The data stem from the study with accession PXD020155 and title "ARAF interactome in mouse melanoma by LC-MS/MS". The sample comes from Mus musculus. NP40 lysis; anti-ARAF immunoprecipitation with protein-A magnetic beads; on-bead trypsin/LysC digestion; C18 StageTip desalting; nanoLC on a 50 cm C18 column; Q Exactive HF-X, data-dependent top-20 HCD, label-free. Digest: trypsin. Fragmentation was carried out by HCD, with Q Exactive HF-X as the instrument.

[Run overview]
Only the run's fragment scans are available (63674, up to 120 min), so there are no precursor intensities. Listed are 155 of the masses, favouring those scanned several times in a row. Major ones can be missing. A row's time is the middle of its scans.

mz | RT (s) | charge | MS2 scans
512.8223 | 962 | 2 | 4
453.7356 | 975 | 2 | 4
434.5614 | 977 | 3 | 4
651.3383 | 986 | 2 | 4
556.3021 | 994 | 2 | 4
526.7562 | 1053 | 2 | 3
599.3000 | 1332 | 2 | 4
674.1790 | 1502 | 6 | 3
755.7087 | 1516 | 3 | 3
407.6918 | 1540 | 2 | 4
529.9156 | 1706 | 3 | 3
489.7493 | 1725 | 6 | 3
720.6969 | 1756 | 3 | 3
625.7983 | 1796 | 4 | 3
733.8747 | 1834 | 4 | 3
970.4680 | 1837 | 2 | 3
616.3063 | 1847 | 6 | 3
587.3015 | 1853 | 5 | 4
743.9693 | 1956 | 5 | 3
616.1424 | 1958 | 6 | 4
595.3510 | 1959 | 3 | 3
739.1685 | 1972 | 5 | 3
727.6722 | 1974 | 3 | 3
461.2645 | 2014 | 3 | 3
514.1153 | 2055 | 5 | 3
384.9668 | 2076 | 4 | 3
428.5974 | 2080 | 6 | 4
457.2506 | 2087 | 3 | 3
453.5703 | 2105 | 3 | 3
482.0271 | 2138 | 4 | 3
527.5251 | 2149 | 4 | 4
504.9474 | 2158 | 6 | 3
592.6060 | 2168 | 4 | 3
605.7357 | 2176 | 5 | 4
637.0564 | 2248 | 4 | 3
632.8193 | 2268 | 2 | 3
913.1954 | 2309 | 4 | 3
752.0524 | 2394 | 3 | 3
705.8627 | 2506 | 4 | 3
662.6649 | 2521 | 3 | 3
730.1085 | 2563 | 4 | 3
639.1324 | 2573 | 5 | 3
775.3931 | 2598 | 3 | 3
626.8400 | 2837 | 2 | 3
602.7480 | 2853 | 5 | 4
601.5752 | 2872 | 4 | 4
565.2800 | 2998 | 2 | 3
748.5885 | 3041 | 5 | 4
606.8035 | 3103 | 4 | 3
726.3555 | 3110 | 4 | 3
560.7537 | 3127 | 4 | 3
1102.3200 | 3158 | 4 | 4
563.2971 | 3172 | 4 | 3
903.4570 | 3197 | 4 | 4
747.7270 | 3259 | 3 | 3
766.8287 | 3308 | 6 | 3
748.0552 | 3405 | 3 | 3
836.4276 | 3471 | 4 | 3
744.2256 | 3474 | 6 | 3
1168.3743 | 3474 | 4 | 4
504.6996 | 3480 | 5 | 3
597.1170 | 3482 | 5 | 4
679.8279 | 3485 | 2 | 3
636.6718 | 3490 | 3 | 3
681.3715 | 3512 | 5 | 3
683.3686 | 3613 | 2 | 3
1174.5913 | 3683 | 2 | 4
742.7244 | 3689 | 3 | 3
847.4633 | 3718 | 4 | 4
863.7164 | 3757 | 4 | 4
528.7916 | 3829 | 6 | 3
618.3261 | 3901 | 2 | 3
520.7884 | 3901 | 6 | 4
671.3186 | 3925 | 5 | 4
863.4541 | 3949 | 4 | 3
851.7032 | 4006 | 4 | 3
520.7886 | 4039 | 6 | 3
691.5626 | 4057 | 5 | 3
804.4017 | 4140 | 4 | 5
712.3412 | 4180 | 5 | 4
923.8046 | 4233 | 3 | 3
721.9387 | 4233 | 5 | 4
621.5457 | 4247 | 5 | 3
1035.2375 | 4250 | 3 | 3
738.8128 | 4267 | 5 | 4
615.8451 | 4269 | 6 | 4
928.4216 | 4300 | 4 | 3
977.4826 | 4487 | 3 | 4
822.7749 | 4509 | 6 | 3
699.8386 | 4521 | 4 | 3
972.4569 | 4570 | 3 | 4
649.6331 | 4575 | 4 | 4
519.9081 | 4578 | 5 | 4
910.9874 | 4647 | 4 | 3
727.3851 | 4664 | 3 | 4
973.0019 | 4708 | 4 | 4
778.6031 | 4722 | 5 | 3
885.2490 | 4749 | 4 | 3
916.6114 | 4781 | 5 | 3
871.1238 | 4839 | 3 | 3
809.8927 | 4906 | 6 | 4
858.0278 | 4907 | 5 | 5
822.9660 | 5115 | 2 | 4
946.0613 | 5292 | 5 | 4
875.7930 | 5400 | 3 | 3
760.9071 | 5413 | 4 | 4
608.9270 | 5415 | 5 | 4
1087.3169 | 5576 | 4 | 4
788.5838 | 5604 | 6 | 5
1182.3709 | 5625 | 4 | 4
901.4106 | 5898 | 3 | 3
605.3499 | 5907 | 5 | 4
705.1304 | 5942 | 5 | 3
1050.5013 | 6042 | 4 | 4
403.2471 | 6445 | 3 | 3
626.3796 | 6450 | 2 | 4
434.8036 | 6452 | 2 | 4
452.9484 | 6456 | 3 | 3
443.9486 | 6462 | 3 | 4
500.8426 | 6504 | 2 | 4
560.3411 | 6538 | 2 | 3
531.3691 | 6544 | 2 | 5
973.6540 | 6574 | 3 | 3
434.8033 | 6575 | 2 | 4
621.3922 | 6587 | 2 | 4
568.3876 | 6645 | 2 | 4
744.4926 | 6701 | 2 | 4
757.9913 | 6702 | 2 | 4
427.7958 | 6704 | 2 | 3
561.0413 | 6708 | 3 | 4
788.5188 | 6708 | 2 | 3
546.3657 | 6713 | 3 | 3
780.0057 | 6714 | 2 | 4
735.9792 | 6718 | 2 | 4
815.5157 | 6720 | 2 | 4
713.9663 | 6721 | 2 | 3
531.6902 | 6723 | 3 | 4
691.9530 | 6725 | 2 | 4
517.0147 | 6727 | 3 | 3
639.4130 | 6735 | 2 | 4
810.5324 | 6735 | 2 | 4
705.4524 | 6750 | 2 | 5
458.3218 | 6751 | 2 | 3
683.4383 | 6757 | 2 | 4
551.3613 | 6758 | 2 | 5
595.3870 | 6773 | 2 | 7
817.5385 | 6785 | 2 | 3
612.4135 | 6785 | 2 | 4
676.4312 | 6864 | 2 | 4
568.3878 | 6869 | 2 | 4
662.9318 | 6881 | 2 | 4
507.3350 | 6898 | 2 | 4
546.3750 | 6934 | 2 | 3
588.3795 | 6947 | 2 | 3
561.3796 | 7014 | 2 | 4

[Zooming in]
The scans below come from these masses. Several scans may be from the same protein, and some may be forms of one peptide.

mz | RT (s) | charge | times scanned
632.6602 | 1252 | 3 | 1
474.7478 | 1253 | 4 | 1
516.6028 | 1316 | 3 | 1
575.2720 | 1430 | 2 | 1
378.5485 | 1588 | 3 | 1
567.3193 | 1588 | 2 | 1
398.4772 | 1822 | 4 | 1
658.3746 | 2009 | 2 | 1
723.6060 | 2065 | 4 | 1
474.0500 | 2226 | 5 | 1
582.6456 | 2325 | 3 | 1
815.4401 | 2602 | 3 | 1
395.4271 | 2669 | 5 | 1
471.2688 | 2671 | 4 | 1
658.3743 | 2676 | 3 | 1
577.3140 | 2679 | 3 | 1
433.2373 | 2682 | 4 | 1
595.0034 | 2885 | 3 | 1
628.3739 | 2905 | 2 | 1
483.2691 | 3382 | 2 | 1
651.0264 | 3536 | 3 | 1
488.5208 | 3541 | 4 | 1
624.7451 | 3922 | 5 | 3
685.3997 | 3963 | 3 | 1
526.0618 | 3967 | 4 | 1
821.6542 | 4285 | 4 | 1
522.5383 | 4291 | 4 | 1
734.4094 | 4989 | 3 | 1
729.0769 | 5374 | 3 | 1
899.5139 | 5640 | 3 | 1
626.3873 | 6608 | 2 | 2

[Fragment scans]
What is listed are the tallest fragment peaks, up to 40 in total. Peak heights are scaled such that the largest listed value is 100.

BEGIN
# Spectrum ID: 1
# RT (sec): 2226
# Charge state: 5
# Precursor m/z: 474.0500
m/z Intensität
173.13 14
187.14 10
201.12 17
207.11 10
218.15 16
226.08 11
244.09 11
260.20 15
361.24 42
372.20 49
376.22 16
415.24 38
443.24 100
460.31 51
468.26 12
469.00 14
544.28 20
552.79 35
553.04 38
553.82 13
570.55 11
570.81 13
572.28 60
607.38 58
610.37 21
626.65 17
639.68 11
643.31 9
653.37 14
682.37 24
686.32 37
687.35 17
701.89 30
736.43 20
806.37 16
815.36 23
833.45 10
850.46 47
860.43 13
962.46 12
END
Identified fragments:
201.12,y(2)-NH3
218.15,y(2)
376.22,y(4)
468.26,y(13)+++
553.82,y(10)++
626.65,b(16)+++
639.68,y(17)+++
653.37,y(12)++
682.37,y(18)+++
687.35,b(12)++
701.89,y(13)++
Peptide call: SAYQDRDKPAQIRFSNISAAK
Posterior probability: 90%
Competing matches: none close
Protein: T-complex protein 1 subunit delta (Cct4, P80315)
Probably mixed in: RTNAENEFVTIK [z=3] - y(2) 260.20, y(3) 361.24, b(3) 372.20, b(4) 443.24, y(4) 460.31, b(5) 572.28, y(5) 607.38, b(6) 686.32, y(6) 736.43, b(7) 815.36, y(7) 850.46

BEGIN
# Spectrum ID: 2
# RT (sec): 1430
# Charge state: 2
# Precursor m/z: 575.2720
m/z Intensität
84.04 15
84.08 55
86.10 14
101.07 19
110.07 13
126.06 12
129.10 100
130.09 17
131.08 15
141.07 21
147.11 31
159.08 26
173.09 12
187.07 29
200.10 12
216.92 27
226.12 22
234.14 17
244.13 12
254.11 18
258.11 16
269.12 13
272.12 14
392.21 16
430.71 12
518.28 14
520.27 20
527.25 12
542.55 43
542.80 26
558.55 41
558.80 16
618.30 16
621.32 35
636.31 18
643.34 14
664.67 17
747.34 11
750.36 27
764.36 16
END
Identified fragments:
84.04,immonium E-H2O
84.08,immonium K-NH3
101.07,immonium Q
129.10,y(1)-H2O
130.09,y(1)-NH3
147.11,y(1)
234.14,y(2)
244.13,a(3)
254.11,b(3)-H2O
272.12,b(3)
392.21,y(4)
430.71,y(9)-H2O++
520.27,y(6)
621.32,y(7)
750.36,y(8)
Peptide call: [Acetyl]-AGTQETGASASK
Posterior probability: 99%
Competing matches: none close
Protein: Spermatogenesis associated, serine-rich 2-like (Spats2l, E9PVQ3)

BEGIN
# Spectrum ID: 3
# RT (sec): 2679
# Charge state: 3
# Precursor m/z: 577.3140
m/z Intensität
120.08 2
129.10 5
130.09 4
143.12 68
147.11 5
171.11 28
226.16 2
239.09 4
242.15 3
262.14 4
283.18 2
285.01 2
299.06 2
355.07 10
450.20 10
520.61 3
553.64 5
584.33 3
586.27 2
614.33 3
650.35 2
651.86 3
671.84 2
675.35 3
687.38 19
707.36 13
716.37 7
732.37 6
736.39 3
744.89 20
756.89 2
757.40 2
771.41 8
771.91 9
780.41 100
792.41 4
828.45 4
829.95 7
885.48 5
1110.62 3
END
Identified fragments:
129.10,y(1)-H2O
130.09,y(1)-NH3
143.12,a(2)
147.11,y(1)
171.11,b(2)
226.16,int PK
242.15,b(3)
262.14,y(2)
283.18,int GPK
450.20,y(4)
520.61,y(15)+++
553.64,y(16)+++
651.86,y(12)++
675.35,y(6)
687.38,y(13)++
732.37,y(7)
736.39,y(14)-NH3++
744.89,y(14)++
771.41,y(15)-H2O++
771.91,y(15)-NH3++
780.41,y(15)++
792.41,b(16)++
829.95,y(16)++
885.48,b(9)
Peptide call: AVADAIRTSLGPKGMDK
Posterior probability: 99%
Competing matches: none close
Protein: T-complex protein 1 subunit delta (Cct4, P80315)

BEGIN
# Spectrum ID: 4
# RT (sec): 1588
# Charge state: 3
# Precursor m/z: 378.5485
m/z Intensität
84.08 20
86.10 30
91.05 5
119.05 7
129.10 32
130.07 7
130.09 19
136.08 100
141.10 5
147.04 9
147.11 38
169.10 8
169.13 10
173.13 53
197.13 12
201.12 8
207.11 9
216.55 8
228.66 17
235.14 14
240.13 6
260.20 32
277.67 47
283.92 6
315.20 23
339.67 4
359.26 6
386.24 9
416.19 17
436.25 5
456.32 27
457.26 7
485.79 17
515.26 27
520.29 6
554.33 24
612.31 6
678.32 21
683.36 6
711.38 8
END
Identified fragments:
84.08,immonium K-NH3
86.10,immonium L/I
129.10,y(1)-H2O
130.09,y(1)-NH3
136.08,immonium Y
147.11,y(1)
169.13,int PV-CO
197.13,int PV
228.66,y(4)++
235.14,a(2)
260.20,y(2)
339.67,b(6)++
359.26,y(3)
416.19,int RGSD
436.25,y(8)++
456.32,y(4)
485.79,y(9)++
678.32,b(6)
Peptide call: YVRGSDPVLK
Posterior probability: 99%
Competing matches: none close
Protein: Selenoprotein F (Selenof, Q9ERR7)

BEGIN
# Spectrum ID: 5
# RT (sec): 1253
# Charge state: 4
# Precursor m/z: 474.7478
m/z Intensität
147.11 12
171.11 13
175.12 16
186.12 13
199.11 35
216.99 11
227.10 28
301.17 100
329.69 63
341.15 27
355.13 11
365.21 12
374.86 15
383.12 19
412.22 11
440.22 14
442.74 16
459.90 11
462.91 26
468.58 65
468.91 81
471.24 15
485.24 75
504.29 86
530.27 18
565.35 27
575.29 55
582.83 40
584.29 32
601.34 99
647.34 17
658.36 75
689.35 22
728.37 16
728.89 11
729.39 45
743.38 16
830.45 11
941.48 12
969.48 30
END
Identified fragments:
147.11,y(1)
171.11,int VA
186.12,y(2)-H2O
199.11,a(2)
227.10,b(2)
301.17,y(6)++
329.69,y(7)++
341.15,b(3)
365.21,y(8)++
412.22,a(4)
440.22,b(4)
485.24,b(10)++
504.29,y(5)
575.29,b(12)-H2O++
584.29,b(12)++
601.34,y(6)
658.36,y(7)
728.89,y(16)++
729.39,y(8)
830.45,y(9)
941.48,a(10)
969.48,b(10)
Peptide call: PENVASRSGAPTAGPGSRGK
Posterior probability: 99%
Competing matches: none close
Protein: T-complex protein 1 subunit delta (Cct4, P80315)

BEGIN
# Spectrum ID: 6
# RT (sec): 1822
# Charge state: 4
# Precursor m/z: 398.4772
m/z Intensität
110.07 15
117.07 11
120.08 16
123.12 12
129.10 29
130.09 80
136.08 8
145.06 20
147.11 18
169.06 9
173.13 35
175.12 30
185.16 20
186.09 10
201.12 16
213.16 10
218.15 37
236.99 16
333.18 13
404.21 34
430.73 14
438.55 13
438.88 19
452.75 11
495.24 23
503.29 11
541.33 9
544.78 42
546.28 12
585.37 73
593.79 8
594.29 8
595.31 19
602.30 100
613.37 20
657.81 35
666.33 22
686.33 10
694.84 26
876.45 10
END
Identified fragments:
110.07,immonium H
129.10,y(1)-H2O
130.09,y(1)-NH3
147.11,y(1)
185.16,a(2)
201.12,y(2)-NH3
213.16,b(2)
218.15,y(2)
333.18,y(3)
404.21,y(4)
452.75,b(8)++
503.29,y(5)
541.33,b(5)
Peptide call: IVKEAHEPLAVADAK
Posterior probability: 99%
Competing matches: none close
Protein: Nucleolar protein 58 (Nop58, Q6DFW4)

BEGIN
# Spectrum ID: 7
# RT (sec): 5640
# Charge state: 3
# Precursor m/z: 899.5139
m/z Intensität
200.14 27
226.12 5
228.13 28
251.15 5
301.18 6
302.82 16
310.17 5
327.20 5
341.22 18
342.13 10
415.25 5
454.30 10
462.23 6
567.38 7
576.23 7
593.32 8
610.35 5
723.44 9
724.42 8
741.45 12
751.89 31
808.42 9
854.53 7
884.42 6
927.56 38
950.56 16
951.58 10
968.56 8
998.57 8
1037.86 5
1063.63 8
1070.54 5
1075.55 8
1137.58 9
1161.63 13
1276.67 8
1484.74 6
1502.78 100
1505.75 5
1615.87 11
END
Identified fragments:
200.14,a(2)
228.13,b(2)
310.17,b(3)-NH3
327.20,b(3)
341.22,int LIN
342.13,int PED
415.25,int STLL
454.30,int LLIN
576.23,int PEDYA
610.35,b(6)-H2O
723.44,b(7)-H2O
724.42,b(7)-NH3
741.45,b(7)
751.89,y(14)++
854.53,b(8)
927.56,y(9)
950.56,b(9)-H2O
968.56,b(9)
1276.67,y(12)
1502.78,y(14)
1615.87,y(15)
Peptide call: QVVSTLLINIIPEDYAPLNLSGKAK
Posterior probability: 90%
Competing matches: none close
Protein: DNA-directed RNA polymerase I subunit RPA1 (Polr1a, O35134)

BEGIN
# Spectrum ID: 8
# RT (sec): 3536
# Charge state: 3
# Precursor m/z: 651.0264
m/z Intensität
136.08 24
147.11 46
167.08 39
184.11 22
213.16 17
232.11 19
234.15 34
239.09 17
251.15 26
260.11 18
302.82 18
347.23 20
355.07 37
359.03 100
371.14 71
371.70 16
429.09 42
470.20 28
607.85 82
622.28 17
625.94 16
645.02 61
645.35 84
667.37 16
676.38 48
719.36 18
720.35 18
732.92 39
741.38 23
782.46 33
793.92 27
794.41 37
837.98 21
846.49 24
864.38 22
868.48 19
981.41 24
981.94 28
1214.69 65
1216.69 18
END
Identified fragments:
147.11,y(1)
213.16,int VL
232.11,a(2)
234.15,y(2)
251.15,int LH
260.11,b(2)
347.23,y(3)
371.14,b(3)-NH3
470.20,b(4)-NH3
607.85,y(11)++
645.02,parent-H2O+++
645.35,parent-NH3+++
667.37,y(12)-H2O++
676.38,y(12)++
719.36,b(6)-H2O
720.35,b(6)-NH3
732.92,y(13)++
782.46,y(14)++
793.92,b(14)-H2O++
794.41,b(14)-NH3++
837.98,y(15)-NH3++
846.49,y(15)++
1214.69,y(11)
Peptide call: QMQVLHPAARMLVELSK
Posterior probability: 99%
Competing matches: none close
Protein: T-complex protein 1 subunit delta (Cct4, P80315)

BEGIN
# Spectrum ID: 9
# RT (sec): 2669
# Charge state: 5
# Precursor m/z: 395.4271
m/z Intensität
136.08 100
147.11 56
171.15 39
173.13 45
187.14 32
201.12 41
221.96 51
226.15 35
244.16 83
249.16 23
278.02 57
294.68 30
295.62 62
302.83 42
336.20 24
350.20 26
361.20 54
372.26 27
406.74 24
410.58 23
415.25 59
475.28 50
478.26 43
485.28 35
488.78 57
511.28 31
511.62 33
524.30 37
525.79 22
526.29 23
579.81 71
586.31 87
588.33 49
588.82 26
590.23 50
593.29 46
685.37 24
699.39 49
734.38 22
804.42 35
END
Identified fragments:
147.11,y(1)
226.15,y(2)-H2O
244.16,y(2)
350.20,b(6)++
361.20,int GRF
372.26,y(3)
406.74,y(7)-NH3++
415.25,y(7)++
488.78,y(8)++
524.30,y(9)++
579.81,y(10)-NH3++
588.33,y(10)++
699.39,b(6)
Peptide call: LGRFPQVQAFVRSDKPK
Posterior probability: 99%
Competing matches: none close
Protein: Selenoprotein F (Selenof, Q9ERR7)

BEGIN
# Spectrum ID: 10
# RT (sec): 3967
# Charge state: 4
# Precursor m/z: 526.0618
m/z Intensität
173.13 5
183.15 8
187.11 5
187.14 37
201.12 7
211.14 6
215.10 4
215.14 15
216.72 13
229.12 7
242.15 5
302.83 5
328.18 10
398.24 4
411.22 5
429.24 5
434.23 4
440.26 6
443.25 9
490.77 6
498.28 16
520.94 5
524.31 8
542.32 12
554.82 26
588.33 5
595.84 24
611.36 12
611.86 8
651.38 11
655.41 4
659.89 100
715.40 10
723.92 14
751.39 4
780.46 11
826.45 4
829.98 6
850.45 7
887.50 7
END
Identified fragments:
183.15,int PL-CO
187.11,int DV-CO
187.14,a(2)
201.12,int ID-CO
211.14,int PL
215.10,int DV
215.14,b(2)
229.12,int ID
242.15,int LQ
328.18,int IDV
398.24,y(6)++
440.26,y(11)+++
443.25,b(4)
498.28,y(8)++
524.31,b(5)-H2O
542.32,b(5)
554.82,y(9)++
611.36,y(10)++
651.38,y(11)-NH3++
655.41,b(6)
659.89,y(11)++
715.40,y(12)-NH3++
723.92,y(12)++
780.46,y(13)++
829.98,y(14)++
887.50,y(15)++
Peptide call: TLIDVLQPLIAEHQARRK
Posterior probability: 99%
Competing matches: none close
Protein: Tryptophan--tRNA ligase, cytoplasmic (Wars1, P32921)

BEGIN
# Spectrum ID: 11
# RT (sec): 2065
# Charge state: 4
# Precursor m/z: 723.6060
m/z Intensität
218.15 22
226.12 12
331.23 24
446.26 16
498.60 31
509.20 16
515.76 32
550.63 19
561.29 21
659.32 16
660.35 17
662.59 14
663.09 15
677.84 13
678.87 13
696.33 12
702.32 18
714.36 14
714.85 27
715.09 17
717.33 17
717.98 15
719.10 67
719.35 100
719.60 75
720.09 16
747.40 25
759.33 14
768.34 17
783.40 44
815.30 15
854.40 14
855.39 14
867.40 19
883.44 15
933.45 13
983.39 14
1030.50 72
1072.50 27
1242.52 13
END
Identified fragments: no assignments
Peptide call: unassigned

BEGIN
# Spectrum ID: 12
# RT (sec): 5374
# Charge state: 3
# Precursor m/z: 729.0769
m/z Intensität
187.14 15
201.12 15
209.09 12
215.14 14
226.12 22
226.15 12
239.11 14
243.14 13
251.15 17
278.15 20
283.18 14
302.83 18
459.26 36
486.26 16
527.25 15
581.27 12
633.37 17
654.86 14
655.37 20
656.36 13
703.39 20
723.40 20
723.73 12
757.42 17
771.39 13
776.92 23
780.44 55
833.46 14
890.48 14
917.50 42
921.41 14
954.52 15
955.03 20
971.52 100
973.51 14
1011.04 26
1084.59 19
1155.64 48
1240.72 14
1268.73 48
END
Identified fragments:
201.12,b(2)
243.14,int NK
251.15,int LH
278.15,y(2)
459.26,y(7)++
486.26,b(9)++
633.37,y(5)
656.36,y(11)-H2O++
703.39,b(13)++
723.40,parent-NH3+++
776.92,b(14)++
780.44,y(6)
833.46,b(15)++
890.48,b(16)++
917.50,y(7)
971.52,b(9)
1011.04,b(18)-H2O++
1084.59,b(10)
1155.64,b(11)
1240.72,a(12)
1268.73,b(12)
Peptide call: SILRDALSDLALHFLNKMK
Posterior probability: 99%
Competing matches: none close
Protein: T-complex protein 1 subunit delta (Cct4, P80315)

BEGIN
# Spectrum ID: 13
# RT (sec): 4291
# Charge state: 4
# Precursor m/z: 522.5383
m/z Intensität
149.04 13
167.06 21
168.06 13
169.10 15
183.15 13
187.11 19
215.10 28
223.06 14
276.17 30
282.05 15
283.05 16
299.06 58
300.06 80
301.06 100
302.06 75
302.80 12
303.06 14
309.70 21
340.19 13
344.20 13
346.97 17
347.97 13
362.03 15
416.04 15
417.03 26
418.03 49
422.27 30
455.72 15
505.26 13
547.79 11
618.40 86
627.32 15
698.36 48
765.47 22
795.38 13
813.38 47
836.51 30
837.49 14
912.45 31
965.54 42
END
Identified fragments:
187.11,a(2)
215.10,b(2)
309.70,y(5)++
340.19,int PLE
344.20,int FPV
422.27,y(3)
505.26,b(10)++
618.40,y(5)
627.32,b(6)
765.47,y(6)
836.51,y(7)
912.45,b(9)
965.54,y(8)
Peptide call: VDAANRLGDPLEAFPVFKK
Posterior probability: 99%
Competing matches: none close
Protein: N-alpha-acetyltransferase 40 (Naa40, Q8VE10)

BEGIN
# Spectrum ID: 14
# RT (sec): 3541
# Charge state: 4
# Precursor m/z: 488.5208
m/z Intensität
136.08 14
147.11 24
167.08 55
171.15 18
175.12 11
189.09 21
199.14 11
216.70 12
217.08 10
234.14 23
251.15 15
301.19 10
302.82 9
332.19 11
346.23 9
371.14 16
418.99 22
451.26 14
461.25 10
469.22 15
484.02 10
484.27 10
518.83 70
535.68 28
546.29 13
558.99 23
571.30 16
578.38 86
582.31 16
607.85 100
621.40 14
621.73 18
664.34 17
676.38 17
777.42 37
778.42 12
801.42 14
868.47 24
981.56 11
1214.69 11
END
The same neutral mass as scan 8, in a different charge state and at about the same time. Shared peaks include scan 8's y(1), y(2), y(11), y(11)++ and y(12)++.
Identified fragments:
147.11,y(1)
234.14,y(2)
371.14,b(3)-NH3
451.26,y(12)+++
469.22,b(4)-H2O
484.02,parent-H2O++++
484.27,parent-H2O++++ isotope
582.31,b(5)-H2O
607.85,y(11)++
676.38,y(12)++
1214.69,y(11)
Peptide call: QMQVLHPAARMLVELSK
Posterior probability: 90%
Competing matches: none close
Protein: T-complex protein 1 subunit delta (Cct4, P80315)

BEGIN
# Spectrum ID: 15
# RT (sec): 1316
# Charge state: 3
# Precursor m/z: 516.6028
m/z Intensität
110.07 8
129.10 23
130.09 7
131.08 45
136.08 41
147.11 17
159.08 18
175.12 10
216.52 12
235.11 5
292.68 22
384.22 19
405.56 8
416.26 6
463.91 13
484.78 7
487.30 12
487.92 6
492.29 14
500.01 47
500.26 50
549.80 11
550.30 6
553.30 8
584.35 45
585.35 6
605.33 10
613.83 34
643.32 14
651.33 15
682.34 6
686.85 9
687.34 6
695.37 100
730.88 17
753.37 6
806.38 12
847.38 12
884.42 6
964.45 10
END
Identified fragments:
131.08,a(2)
136.08,immonium Y
159.08,b(2)
175.12,y(1)
235.11,int AY
292.68,y(5)++
416.26,y(3)
463.91,y(11)+++
487.30,y(4)
492.29,y(8)++
549.80,y(9)++
584.35,y(5)
605.33,y(10)-NH3++
613.83,y(10)++
686.85,y(11)-NH3++
687.34,b(12)++
695.37,y(11)++
730.88,y(12)++
964.45,b(8)
Peptide call: SAYQDRDKPAQIR
Posterior probability: 99%
Competing matches: none close
Protein: T-complex protein 1 subunit delta (Cct4, P80315)

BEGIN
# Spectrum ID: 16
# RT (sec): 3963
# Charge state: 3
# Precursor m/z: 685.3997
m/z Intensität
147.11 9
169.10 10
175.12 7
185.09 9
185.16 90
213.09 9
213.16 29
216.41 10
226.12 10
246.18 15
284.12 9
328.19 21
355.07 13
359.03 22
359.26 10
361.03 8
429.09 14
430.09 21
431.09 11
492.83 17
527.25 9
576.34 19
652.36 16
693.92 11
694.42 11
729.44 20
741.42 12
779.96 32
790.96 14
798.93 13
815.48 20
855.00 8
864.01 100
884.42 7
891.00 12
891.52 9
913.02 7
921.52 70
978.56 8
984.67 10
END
Identified fragments:
147.11,y(1)
169.10,int PA
185.09,int DP-CO
185.16,a(2)
213.09,int DP
213.16,b(2)
246.18,y(2)
284.12,int DPA
328.19,b(3)
359.26,y(3)
492.83,y(8)++
576.34,y(16)+++
693.92,y(12)++
694.42,y(12)++ isotope
729.44,y(13)++
779.96,y(14)++
815.48,y(15)++
855.00,y(16)-H2O++
864.01,y(16)++
921.52,y(17)++
984.67,y(8)
Peptide call: VIDPATATSVDLRDIKIVK
Posterior probability: 99%
Competing matches: none close
Protein: T-complex protein 1 subunit delta (Cct4, P80315)

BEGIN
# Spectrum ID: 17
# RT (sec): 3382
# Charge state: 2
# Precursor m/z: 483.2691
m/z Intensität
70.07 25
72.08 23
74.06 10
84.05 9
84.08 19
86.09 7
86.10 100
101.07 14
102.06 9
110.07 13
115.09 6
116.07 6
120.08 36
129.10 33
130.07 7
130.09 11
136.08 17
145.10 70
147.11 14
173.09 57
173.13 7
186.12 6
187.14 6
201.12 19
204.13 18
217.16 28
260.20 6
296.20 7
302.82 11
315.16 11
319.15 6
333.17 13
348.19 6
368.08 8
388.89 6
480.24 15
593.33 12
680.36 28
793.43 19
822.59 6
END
Identified fragments:
74.06,a(1)
84.05,immonium E-H2O
84.08,immonium K-NH3
86.10,immonium L/I
102.06,immonium E
120.08,immonium F
129.10,y(1)-H2O
130.09,y(1)-NH3
145.10,a(2)
147.11,y(1)
173.09,b(2)
173.13,int IS-CO
186.12,y(2)-H2O
201.12,int IS
204.13,y(2)
315.16,y(3)-H2O
333.17,y(3)
480.24,y(4)
593.33,y(5)
680.36,y(6)
793.43,y(7)
Peptide call: TAISLFEGK
Posterior probability: 99%
Competing matches: none close
Protein: Actin-related protein 8 (Actr8, Q8R2S9)

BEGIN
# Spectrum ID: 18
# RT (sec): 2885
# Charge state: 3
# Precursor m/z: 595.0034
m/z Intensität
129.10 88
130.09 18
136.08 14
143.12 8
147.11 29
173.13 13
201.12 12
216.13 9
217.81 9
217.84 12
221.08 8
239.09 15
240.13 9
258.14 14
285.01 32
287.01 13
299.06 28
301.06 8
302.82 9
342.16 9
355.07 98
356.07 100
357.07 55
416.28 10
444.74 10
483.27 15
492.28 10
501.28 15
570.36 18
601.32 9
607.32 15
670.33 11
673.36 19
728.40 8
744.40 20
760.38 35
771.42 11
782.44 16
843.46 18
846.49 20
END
Identified fragments:
129.10,y(1)-H2O
130.09,y(1)-NH3
147.11,y(1)
258.14,y(2)-NH3
444.74,y(8)++
492.28,y(9)-H2O++
501.28,y(9)++
570.36,b(6)
607.32,y(11)++
760.38,y(7)
771.42,y(14)++
782.44,b(8)
Peptide call: AGLSKLPDLKDAEAVQK
Posterior probability: 90%
Competing matches: none close
Protein: Mitochondrial import receptor subunit TOM20 homolog (Tomm20, Q9DCC8)

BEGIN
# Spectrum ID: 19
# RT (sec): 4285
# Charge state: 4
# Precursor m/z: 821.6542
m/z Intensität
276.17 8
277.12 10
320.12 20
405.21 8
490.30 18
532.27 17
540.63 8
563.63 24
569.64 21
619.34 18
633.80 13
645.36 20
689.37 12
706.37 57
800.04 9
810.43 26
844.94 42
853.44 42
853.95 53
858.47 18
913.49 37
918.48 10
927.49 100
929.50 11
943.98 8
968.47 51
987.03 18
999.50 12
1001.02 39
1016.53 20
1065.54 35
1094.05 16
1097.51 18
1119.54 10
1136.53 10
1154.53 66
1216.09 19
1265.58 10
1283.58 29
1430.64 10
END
Identified fragments:
276.17,y(2)
277.12,int FE
490.30,y(4)
540.63,b(14)+++
569.64,b(15)+++
619.34,y(5)
689.37,b(12)++
706.37,y(6)
810.43,b(14)++
844.94,b(15)-H2O++
853.44,y(7)
853.95,b(15)++
918.48,b(16)-H2O++
927.49,b(16)++
968.47,y(8)
1001.02,b(17)++
1065.54,b(18)++
1094.05,b(19)++
1097.51,y(9)
1136.53,y(10)-H2O
1154.53,y(10)
1216.09,b(21)++
1265.58,y(11)-H2O
1283.58,y(11)
1430.64,y(12)
Peptide call: RALSSQHQARIEIESFFEGEDFSETLTR
Posterior probability: 90%
Competing matches: none close
Protein: Endoplasmic reticulum chaperone BiP (Hspa5, P20029)

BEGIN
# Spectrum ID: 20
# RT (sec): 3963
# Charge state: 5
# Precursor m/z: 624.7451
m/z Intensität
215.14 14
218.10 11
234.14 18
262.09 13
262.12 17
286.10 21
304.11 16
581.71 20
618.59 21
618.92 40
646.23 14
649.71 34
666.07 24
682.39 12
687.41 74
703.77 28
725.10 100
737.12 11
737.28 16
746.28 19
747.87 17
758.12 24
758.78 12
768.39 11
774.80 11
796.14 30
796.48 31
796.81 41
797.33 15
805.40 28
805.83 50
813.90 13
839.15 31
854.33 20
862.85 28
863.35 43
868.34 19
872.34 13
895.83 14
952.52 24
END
Identified fragments: no assignments
Peptide call: no confident match

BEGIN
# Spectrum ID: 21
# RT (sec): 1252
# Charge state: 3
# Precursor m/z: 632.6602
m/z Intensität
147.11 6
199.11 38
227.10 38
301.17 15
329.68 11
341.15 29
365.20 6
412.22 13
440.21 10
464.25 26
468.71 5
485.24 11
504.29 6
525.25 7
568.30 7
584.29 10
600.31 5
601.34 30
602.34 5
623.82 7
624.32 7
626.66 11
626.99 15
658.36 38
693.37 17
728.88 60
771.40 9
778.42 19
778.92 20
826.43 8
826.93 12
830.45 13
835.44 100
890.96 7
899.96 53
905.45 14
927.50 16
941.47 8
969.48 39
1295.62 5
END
Same neutral mass as scan 5, in a different charge state and at about the same time. The peaks in common include scan 5's y(5), y(6), y(6)++, y(7), y(7)++, y(8)++, y(9) and y(16)++.
Identified fragments:
147.11,y(1)
199.11,a(2)
227.10,b(2)
301.17,y(6)++
329.68,y(7)++
341.15,b(3)
365.20,y(8)++
412.22,a(4)
440.21,b(4)
464.25,y(10)++
485.24,b(10)++
504.29,y(5)
525.25,b(11)-NH3++
584.29,b(12)++
600.31,y(19)+++
601.34,y(6)
626.66,parent-H2O+++
626.99,parent-NH3+++
658.36,y(7)
693.37,y(15)++
728.88,y(16)++
778.42,y(17)++
778.92,y(17)++ isotope
826.43,y(18)-H2O++
826.93,y(18)-NH3++
830.45,y(9)
835.44,y(18)++
890.96,y(19)-H2O++
899.96,y(19)++
927.50,y(10)
941.47,a(10)
969.48,b(10)
1295.62,b(14)
Peptide call: PENVASRSGAPTAGPGSRGK
Posterior probability: 99%
Competing matches: none close
Protein: T-complex protein 1 subunit delta (Cct4, P80315)

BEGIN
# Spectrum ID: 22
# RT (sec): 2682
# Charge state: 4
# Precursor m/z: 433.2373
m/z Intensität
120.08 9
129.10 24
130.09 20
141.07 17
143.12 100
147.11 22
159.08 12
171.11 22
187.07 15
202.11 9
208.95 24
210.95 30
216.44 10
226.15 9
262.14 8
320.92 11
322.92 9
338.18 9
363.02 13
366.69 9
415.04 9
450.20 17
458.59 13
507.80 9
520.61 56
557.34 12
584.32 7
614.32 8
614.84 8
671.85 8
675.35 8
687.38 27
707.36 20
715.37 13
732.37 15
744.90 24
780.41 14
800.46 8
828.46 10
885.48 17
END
The same neutral mass as scan 3, in a different charge state and at about the same time. Shared peaks include that scan's y(2), y(4), y(6), y(7), y(13)++, y(14)++, y(15)++ and y(15)+++.
Identified fragments:
129.10,y(1)-H2O
130.09,y(1)-NH3
143.12,a(2)
147.11,y(1)
159.08,int AD-CO
171.11,b(2)
187.07,int AD
226.15,int PK
262.14,y(2)
338.18,y(6)++
366.69,y(7)++
450.20,y(4)
458.59,y(13)+++
520.61,y(15)+++
675.35,y(6)
687.38,y(13)++
732.37,y(7)
744.90,y(14)++
780.41,y(15)++
885.48,b(9)
Peptide call: AVADAIRTSLGPKGMDK
Posterior probability: 99%
Competing matches: none close
Protein: T-complex protein 1 subunit delta (Cct4, P80315)

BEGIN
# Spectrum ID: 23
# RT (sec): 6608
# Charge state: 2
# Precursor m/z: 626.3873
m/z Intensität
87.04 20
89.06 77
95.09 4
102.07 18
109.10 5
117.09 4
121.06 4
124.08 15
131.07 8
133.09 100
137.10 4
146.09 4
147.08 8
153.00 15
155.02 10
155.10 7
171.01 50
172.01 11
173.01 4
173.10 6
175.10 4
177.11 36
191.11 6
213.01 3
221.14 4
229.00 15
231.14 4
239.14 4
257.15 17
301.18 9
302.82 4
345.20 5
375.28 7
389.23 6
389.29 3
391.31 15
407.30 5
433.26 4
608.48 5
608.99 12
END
Identified fragments: no assignments
Peptide call: none found

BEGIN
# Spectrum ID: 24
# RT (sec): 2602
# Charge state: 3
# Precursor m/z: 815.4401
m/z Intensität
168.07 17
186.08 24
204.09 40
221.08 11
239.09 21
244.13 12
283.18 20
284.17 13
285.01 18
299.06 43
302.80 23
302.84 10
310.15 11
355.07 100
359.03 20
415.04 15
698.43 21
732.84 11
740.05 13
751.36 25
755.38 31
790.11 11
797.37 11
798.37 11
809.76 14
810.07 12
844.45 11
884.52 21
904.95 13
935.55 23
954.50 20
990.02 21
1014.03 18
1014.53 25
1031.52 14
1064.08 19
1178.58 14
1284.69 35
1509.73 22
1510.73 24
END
Identified fragments:
310.15,int THA
755.38,y(13)++
809.76,parent-NH3+++
904.95,y(16)++
935.55,b(9)
954.50,y(17)++
990.02,y(18)++
1031.52,y(9)
1178.58,y(10)
1509.73,y(13)
1510.73,y(13) isotope
Peptide call: KVTHAVVTVPAYFNDAQRQATK
Posterior probability: 90%
Competing matches: none close
Protein: Endoplasmic reticulum chaperone BiP (Hspa5, P20029)

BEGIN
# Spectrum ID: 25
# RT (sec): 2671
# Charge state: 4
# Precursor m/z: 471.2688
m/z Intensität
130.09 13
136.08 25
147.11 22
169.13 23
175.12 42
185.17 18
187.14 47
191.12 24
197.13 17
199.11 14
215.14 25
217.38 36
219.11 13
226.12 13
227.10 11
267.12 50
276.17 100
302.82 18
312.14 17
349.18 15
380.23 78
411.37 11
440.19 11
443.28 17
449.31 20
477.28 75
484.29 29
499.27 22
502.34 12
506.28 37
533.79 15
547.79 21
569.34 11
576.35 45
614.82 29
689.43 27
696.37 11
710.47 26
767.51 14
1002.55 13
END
Identified fragments:
130.09,y(1)-NH3
147.11,y(1)
443.28,y(8)++
477.28,y(4)
484.29,y(9)-NH3++
499.27,b(9)++
547.79,b(10)++
576.35,y(5)
689.43,y(6)
Peptide call: AGHFDKEIVPVLVSSRK
Posterior probability: 90%
Competing matches: none close
Protein: Acetyl-CoA acetyltransferase, cytosolic (Acat2, Q8CAY6)

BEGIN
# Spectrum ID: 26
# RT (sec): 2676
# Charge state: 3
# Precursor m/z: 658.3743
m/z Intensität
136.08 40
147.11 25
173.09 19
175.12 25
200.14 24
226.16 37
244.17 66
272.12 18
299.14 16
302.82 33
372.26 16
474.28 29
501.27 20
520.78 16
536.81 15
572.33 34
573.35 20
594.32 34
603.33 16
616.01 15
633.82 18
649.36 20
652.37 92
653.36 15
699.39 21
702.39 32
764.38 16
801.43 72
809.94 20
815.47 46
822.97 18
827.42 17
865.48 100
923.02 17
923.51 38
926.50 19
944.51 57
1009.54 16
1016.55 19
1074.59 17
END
Same neutral mass as scan 9, at another charge and at about the same time. The peaks in common include scan 9's b(6), y(1), y(2) and y(3).
Identified fragments:
147.11,y(1)
226.16,y(2)-H2O
244.17,y(2)
372.26,y(3)
474.28,b(4)
652.37,parent-H2O+++
699.39,b(6)
801.43,b(14)++
865.48,b(15)++
Peptide call: LGRFPQVQAFVRSDKPK
Posterior probability: 90%
Competing matches: none close
Protein: Selenoprotein F (Selenof, Q9ERR7)

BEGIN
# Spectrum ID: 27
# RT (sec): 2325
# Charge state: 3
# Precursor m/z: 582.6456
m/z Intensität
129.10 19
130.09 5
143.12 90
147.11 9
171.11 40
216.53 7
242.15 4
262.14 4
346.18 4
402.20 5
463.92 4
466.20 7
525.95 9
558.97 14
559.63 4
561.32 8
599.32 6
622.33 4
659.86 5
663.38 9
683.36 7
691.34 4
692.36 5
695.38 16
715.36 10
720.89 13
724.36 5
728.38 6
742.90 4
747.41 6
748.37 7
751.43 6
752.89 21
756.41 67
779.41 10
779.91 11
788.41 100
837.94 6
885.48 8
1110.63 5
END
Compared with scan 3, the neutral mass is about 15.99 Da heavier. The peaks in common include that scan's b(2), b(3), b(9), y(1) and y(2). Moved by the same mass, divided by the ion's charge: that scan's y(4) to 466.20, y(6) to 691.34, y(12)++ to 659.86, y(13)++ to 695.38, y(14)++ to 752.89.
Identified fragments:
129.10,y(1)-H2O
130.09,y(1)-NH3
143.12,a(2)
147.11,y(1)
171.11,b(2)
242.15,b(3)
262.14,y(2)
346.18,y(6)++
402.20,y(4)-CH4SO
466.20,y(4)
525.95,y(15)+++
558.97,y(16)+++
561.32,parent-CH4SO+++
659.86,y(12)++
663.38,y(13)-CH4SO++
691.34,y(6)
695.38,y(13)++
720.89,y(14)-CH4SO++
742.90,b(15)++
752.89,y(14)++
756.41,y(15)-CH4SO++
779.41,y(15)-H2O++
779.91,y(15)-H2O++ isotope
788.41,y(15)++
837.94,y(16)++
885.48,b(9)
Peptide call: AVADAIRTSLGPKGM[Oxidation]DK
Posterior probability: 99%
Competing matches: none close
Protein: T-complex protein 1 subunit delta (Cct4, P80315)

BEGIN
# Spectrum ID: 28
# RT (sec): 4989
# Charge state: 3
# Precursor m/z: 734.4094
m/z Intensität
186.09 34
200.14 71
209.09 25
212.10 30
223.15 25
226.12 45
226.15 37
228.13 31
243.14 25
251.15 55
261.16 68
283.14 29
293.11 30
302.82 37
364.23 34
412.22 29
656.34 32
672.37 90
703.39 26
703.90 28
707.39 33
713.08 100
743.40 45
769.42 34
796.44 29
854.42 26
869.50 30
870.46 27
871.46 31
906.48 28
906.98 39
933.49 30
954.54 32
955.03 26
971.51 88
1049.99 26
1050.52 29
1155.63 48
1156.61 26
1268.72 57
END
Compared with scan 12, this peptide measures about 16.00 Da heavier. Shared peaks include scan 12's b(9), b(11), b(12) and b(13)++. Shifted by that mass: that scan's y(6) to 796.44, y(7) to 933.49.
Identified fragments:
703.39,b(13)++
713.08,parent-CH4SO+++
796.44,y(6)
869.50,y(7)-CH4SO
933.49,y(7)
954.54,b(17)++
971.51,b(9)
1155.63,b(11)
1268.72,b(12)
Peptide call: SILRDALSDLALHFLNKM[Oxidation]K
Posterior probability: 90%
Competing matches: none close
Protein: T-complex protein 1 subunit delta (Cct4, P80315)

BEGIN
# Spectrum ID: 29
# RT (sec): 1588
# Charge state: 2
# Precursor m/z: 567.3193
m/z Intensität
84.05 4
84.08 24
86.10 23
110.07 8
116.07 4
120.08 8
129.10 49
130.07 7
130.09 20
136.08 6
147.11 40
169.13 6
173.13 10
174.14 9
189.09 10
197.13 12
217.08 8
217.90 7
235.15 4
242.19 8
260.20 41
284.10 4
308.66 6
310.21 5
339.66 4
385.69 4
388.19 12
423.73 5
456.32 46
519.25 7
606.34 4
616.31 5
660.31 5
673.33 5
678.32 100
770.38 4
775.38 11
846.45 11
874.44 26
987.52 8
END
The same neutral mass as scan 4, in a different charge state and at about the same time. Recurring here: that scan's b(6), b(6)++, y(1), y(2) and y(4).
Identified fragments:
84.08,immonium K-NH3
86.10,immonium L/I
129.10,y(1)-H2O
130.09,y(1)-NH3
136.08,immonium Y
147.11,y(1)
169.13,int PV-CO
197.13,int PV
235.15,a(2)
242.19,y(2)-H2O
260.20,y(2)
310.21,int PVL
339.66,b(6)++
388.19,b(7)++
456.32,y(4)
660.31,b(6)-H2O
678.32,b(6)
775.38,b(7)
846.45,a(8)
874.44,b(8)
987.52,b(9)
Peptide call: YVRGSDPVLK
Posterior probability: 90%
Competing matches: none close
Protein: Selenoprotein F (Selenof, Q9ERR7)

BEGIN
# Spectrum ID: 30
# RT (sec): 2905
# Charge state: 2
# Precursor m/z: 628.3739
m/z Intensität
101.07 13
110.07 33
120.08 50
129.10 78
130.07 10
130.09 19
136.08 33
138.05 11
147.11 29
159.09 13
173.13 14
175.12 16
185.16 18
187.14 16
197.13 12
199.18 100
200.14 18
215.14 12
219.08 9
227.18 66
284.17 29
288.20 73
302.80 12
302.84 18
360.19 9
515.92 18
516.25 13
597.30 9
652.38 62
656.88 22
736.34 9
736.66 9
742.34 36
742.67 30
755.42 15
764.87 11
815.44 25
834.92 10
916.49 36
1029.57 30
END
Identified fragments:
110.07,immonium H
129.10,y(1)-H2O
130.09,y(1)-NH3
136.08,immonium Y
147.11,y(1)
187.14,int IT-CO
197.13,int IT-H2O
199.18,a(2)
215.14,int IT
227.18,b(2)
284.17,y(2)
652.38,y(6)
815.44,y(7)
916.49,y(8)
1029.57,y(9)
Peptide call: LIITYPATVHK
Posterior probability: 99%
Competing matches: none close
Protein: DNA-directed RNA polymerase I subunit RPA1 (Polr1a, O35134)

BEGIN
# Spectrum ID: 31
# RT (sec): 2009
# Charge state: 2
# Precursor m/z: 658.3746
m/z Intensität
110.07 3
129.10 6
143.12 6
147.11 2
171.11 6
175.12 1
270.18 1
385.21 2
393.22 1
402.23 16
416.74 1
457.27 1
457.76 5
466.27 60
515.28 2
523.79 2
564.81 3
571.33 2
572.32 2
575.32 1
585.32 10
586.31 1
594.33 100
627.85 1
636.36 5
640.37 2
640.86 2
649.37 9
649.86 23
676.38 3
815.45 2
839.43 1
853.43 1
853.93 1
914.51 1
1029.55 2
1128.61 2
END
Identified fragments: no assignments
Peptide call: not identified

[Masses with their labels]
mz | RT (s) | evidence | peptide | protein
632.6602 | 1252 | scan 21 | PENVASRSGAPTAGPGSRGK | Cct4
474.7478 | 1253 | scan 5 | PENVASRSGAPTAGPGSRGK | Cct4
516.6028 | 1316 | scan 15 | SAYQDRDKPAQIR | Cct4
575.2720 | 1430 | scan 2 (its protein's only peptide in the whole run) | [Acetyl]-AGTQETGASASK | Spats2l (rests on one peptide)
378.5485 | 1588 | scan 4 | YVRGSDPVLK | Selenof
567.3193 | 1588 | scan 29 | YVRGSDPVLK | Selenof
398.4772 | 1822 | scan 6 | IVKEAHEPLAVADAK | Nop58
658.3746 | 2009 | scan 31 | unlabelled | -
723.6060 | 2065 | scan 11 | unlabelled | -
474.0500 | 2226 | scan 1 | SAYQDRDKPAQIRFSNISAAK | Cct4
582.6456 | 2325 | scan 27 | AVADAIRTSLGPKGM[Oxidation]DK | Cct4
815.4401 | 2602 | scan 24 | KVTHAVVTVPAYFNDAQRQATK | Hspa5
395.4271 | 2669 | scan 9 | LGRFPQVQAFVRSDKPK | Selenof
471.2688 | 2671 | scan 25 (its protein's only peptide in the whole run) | AGHFDKEIVPVLVSSRK | Acat2 (rests on one peptide)
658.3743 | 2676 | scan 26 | LGRFPQVQAFVRSDKPK | Selenof
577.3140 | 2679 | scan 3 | AVADAIRTSLGPKGMDK | Cct4
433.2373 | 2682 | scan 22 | AVADAIRTSLGPKGMDK | Cct4
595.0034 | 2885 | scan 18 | AGLSKLPDLKDAEAVQK | Tomm20
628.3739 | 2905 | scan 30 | LIITYPATVHK | Polr1a
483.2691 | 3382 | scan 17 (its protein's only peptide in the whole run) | TAISLFEGK | Actr8 (rests on one peptide)
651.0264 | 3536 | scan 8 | QMQVLHPAARMLVELSK | Cct4
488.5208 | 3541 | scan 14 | QMQVLHPAARMLVELSK | Cct4
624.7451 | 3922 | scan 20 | unlabelled | -
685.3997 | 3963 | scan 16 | VIDPATATSVDLRDIKIVK | Cct4
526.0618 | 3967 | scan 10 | TLIDVLQPLIAEHQARRK | Wars1
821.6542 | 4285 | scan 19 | RALSSQHQARIEIESFFEGEDFSETLTR | Hspa5
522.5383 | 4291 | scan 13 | VDAANRLGDPLEAFPVFKK | Naa40
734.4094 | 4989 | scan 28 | SILRDALSDLALHFLNKM[Oxidation]K | Cct4
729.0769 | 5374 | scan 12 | SILRDALSDLALHFLNKMK | Cct4
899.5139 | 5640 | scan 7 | QVVSTLLINIIPEDYAPLNLSGKAK | Polr1a
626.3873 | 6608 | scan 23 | unlabelled | -

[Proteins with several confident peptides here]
- Scans 1, 3, 5, 8, 12, 14, 15, 16, 21, 22, 27 and 28: 7 peptides of T-complex protein 1 subunit delta (Cct4, P80315). These scans cover residues 2-59, 80-96, 194-212 and 303-321 of its 539 residues.
- Scans 4, 9, 26 and 29: 2 peptides of Selenoprotein F (Selenof, Q9ERR7). These scans cover residues 95-111 and 120-129 of its 162 residues.
- Scans 7 and 30: 2 peptides of DNA-directed RNA polymerase I subunit RPA1 (Polr1a, O35134). These scans cover residues 223-233 and 693-717 of its 1717 residues.
- Scans 19 and 24: 2 peptides of Endoplasmic reticulum chaperone BiP (Hspa5, P20029). These scans cover residues 165-186 and 298-325 of its 655 residues.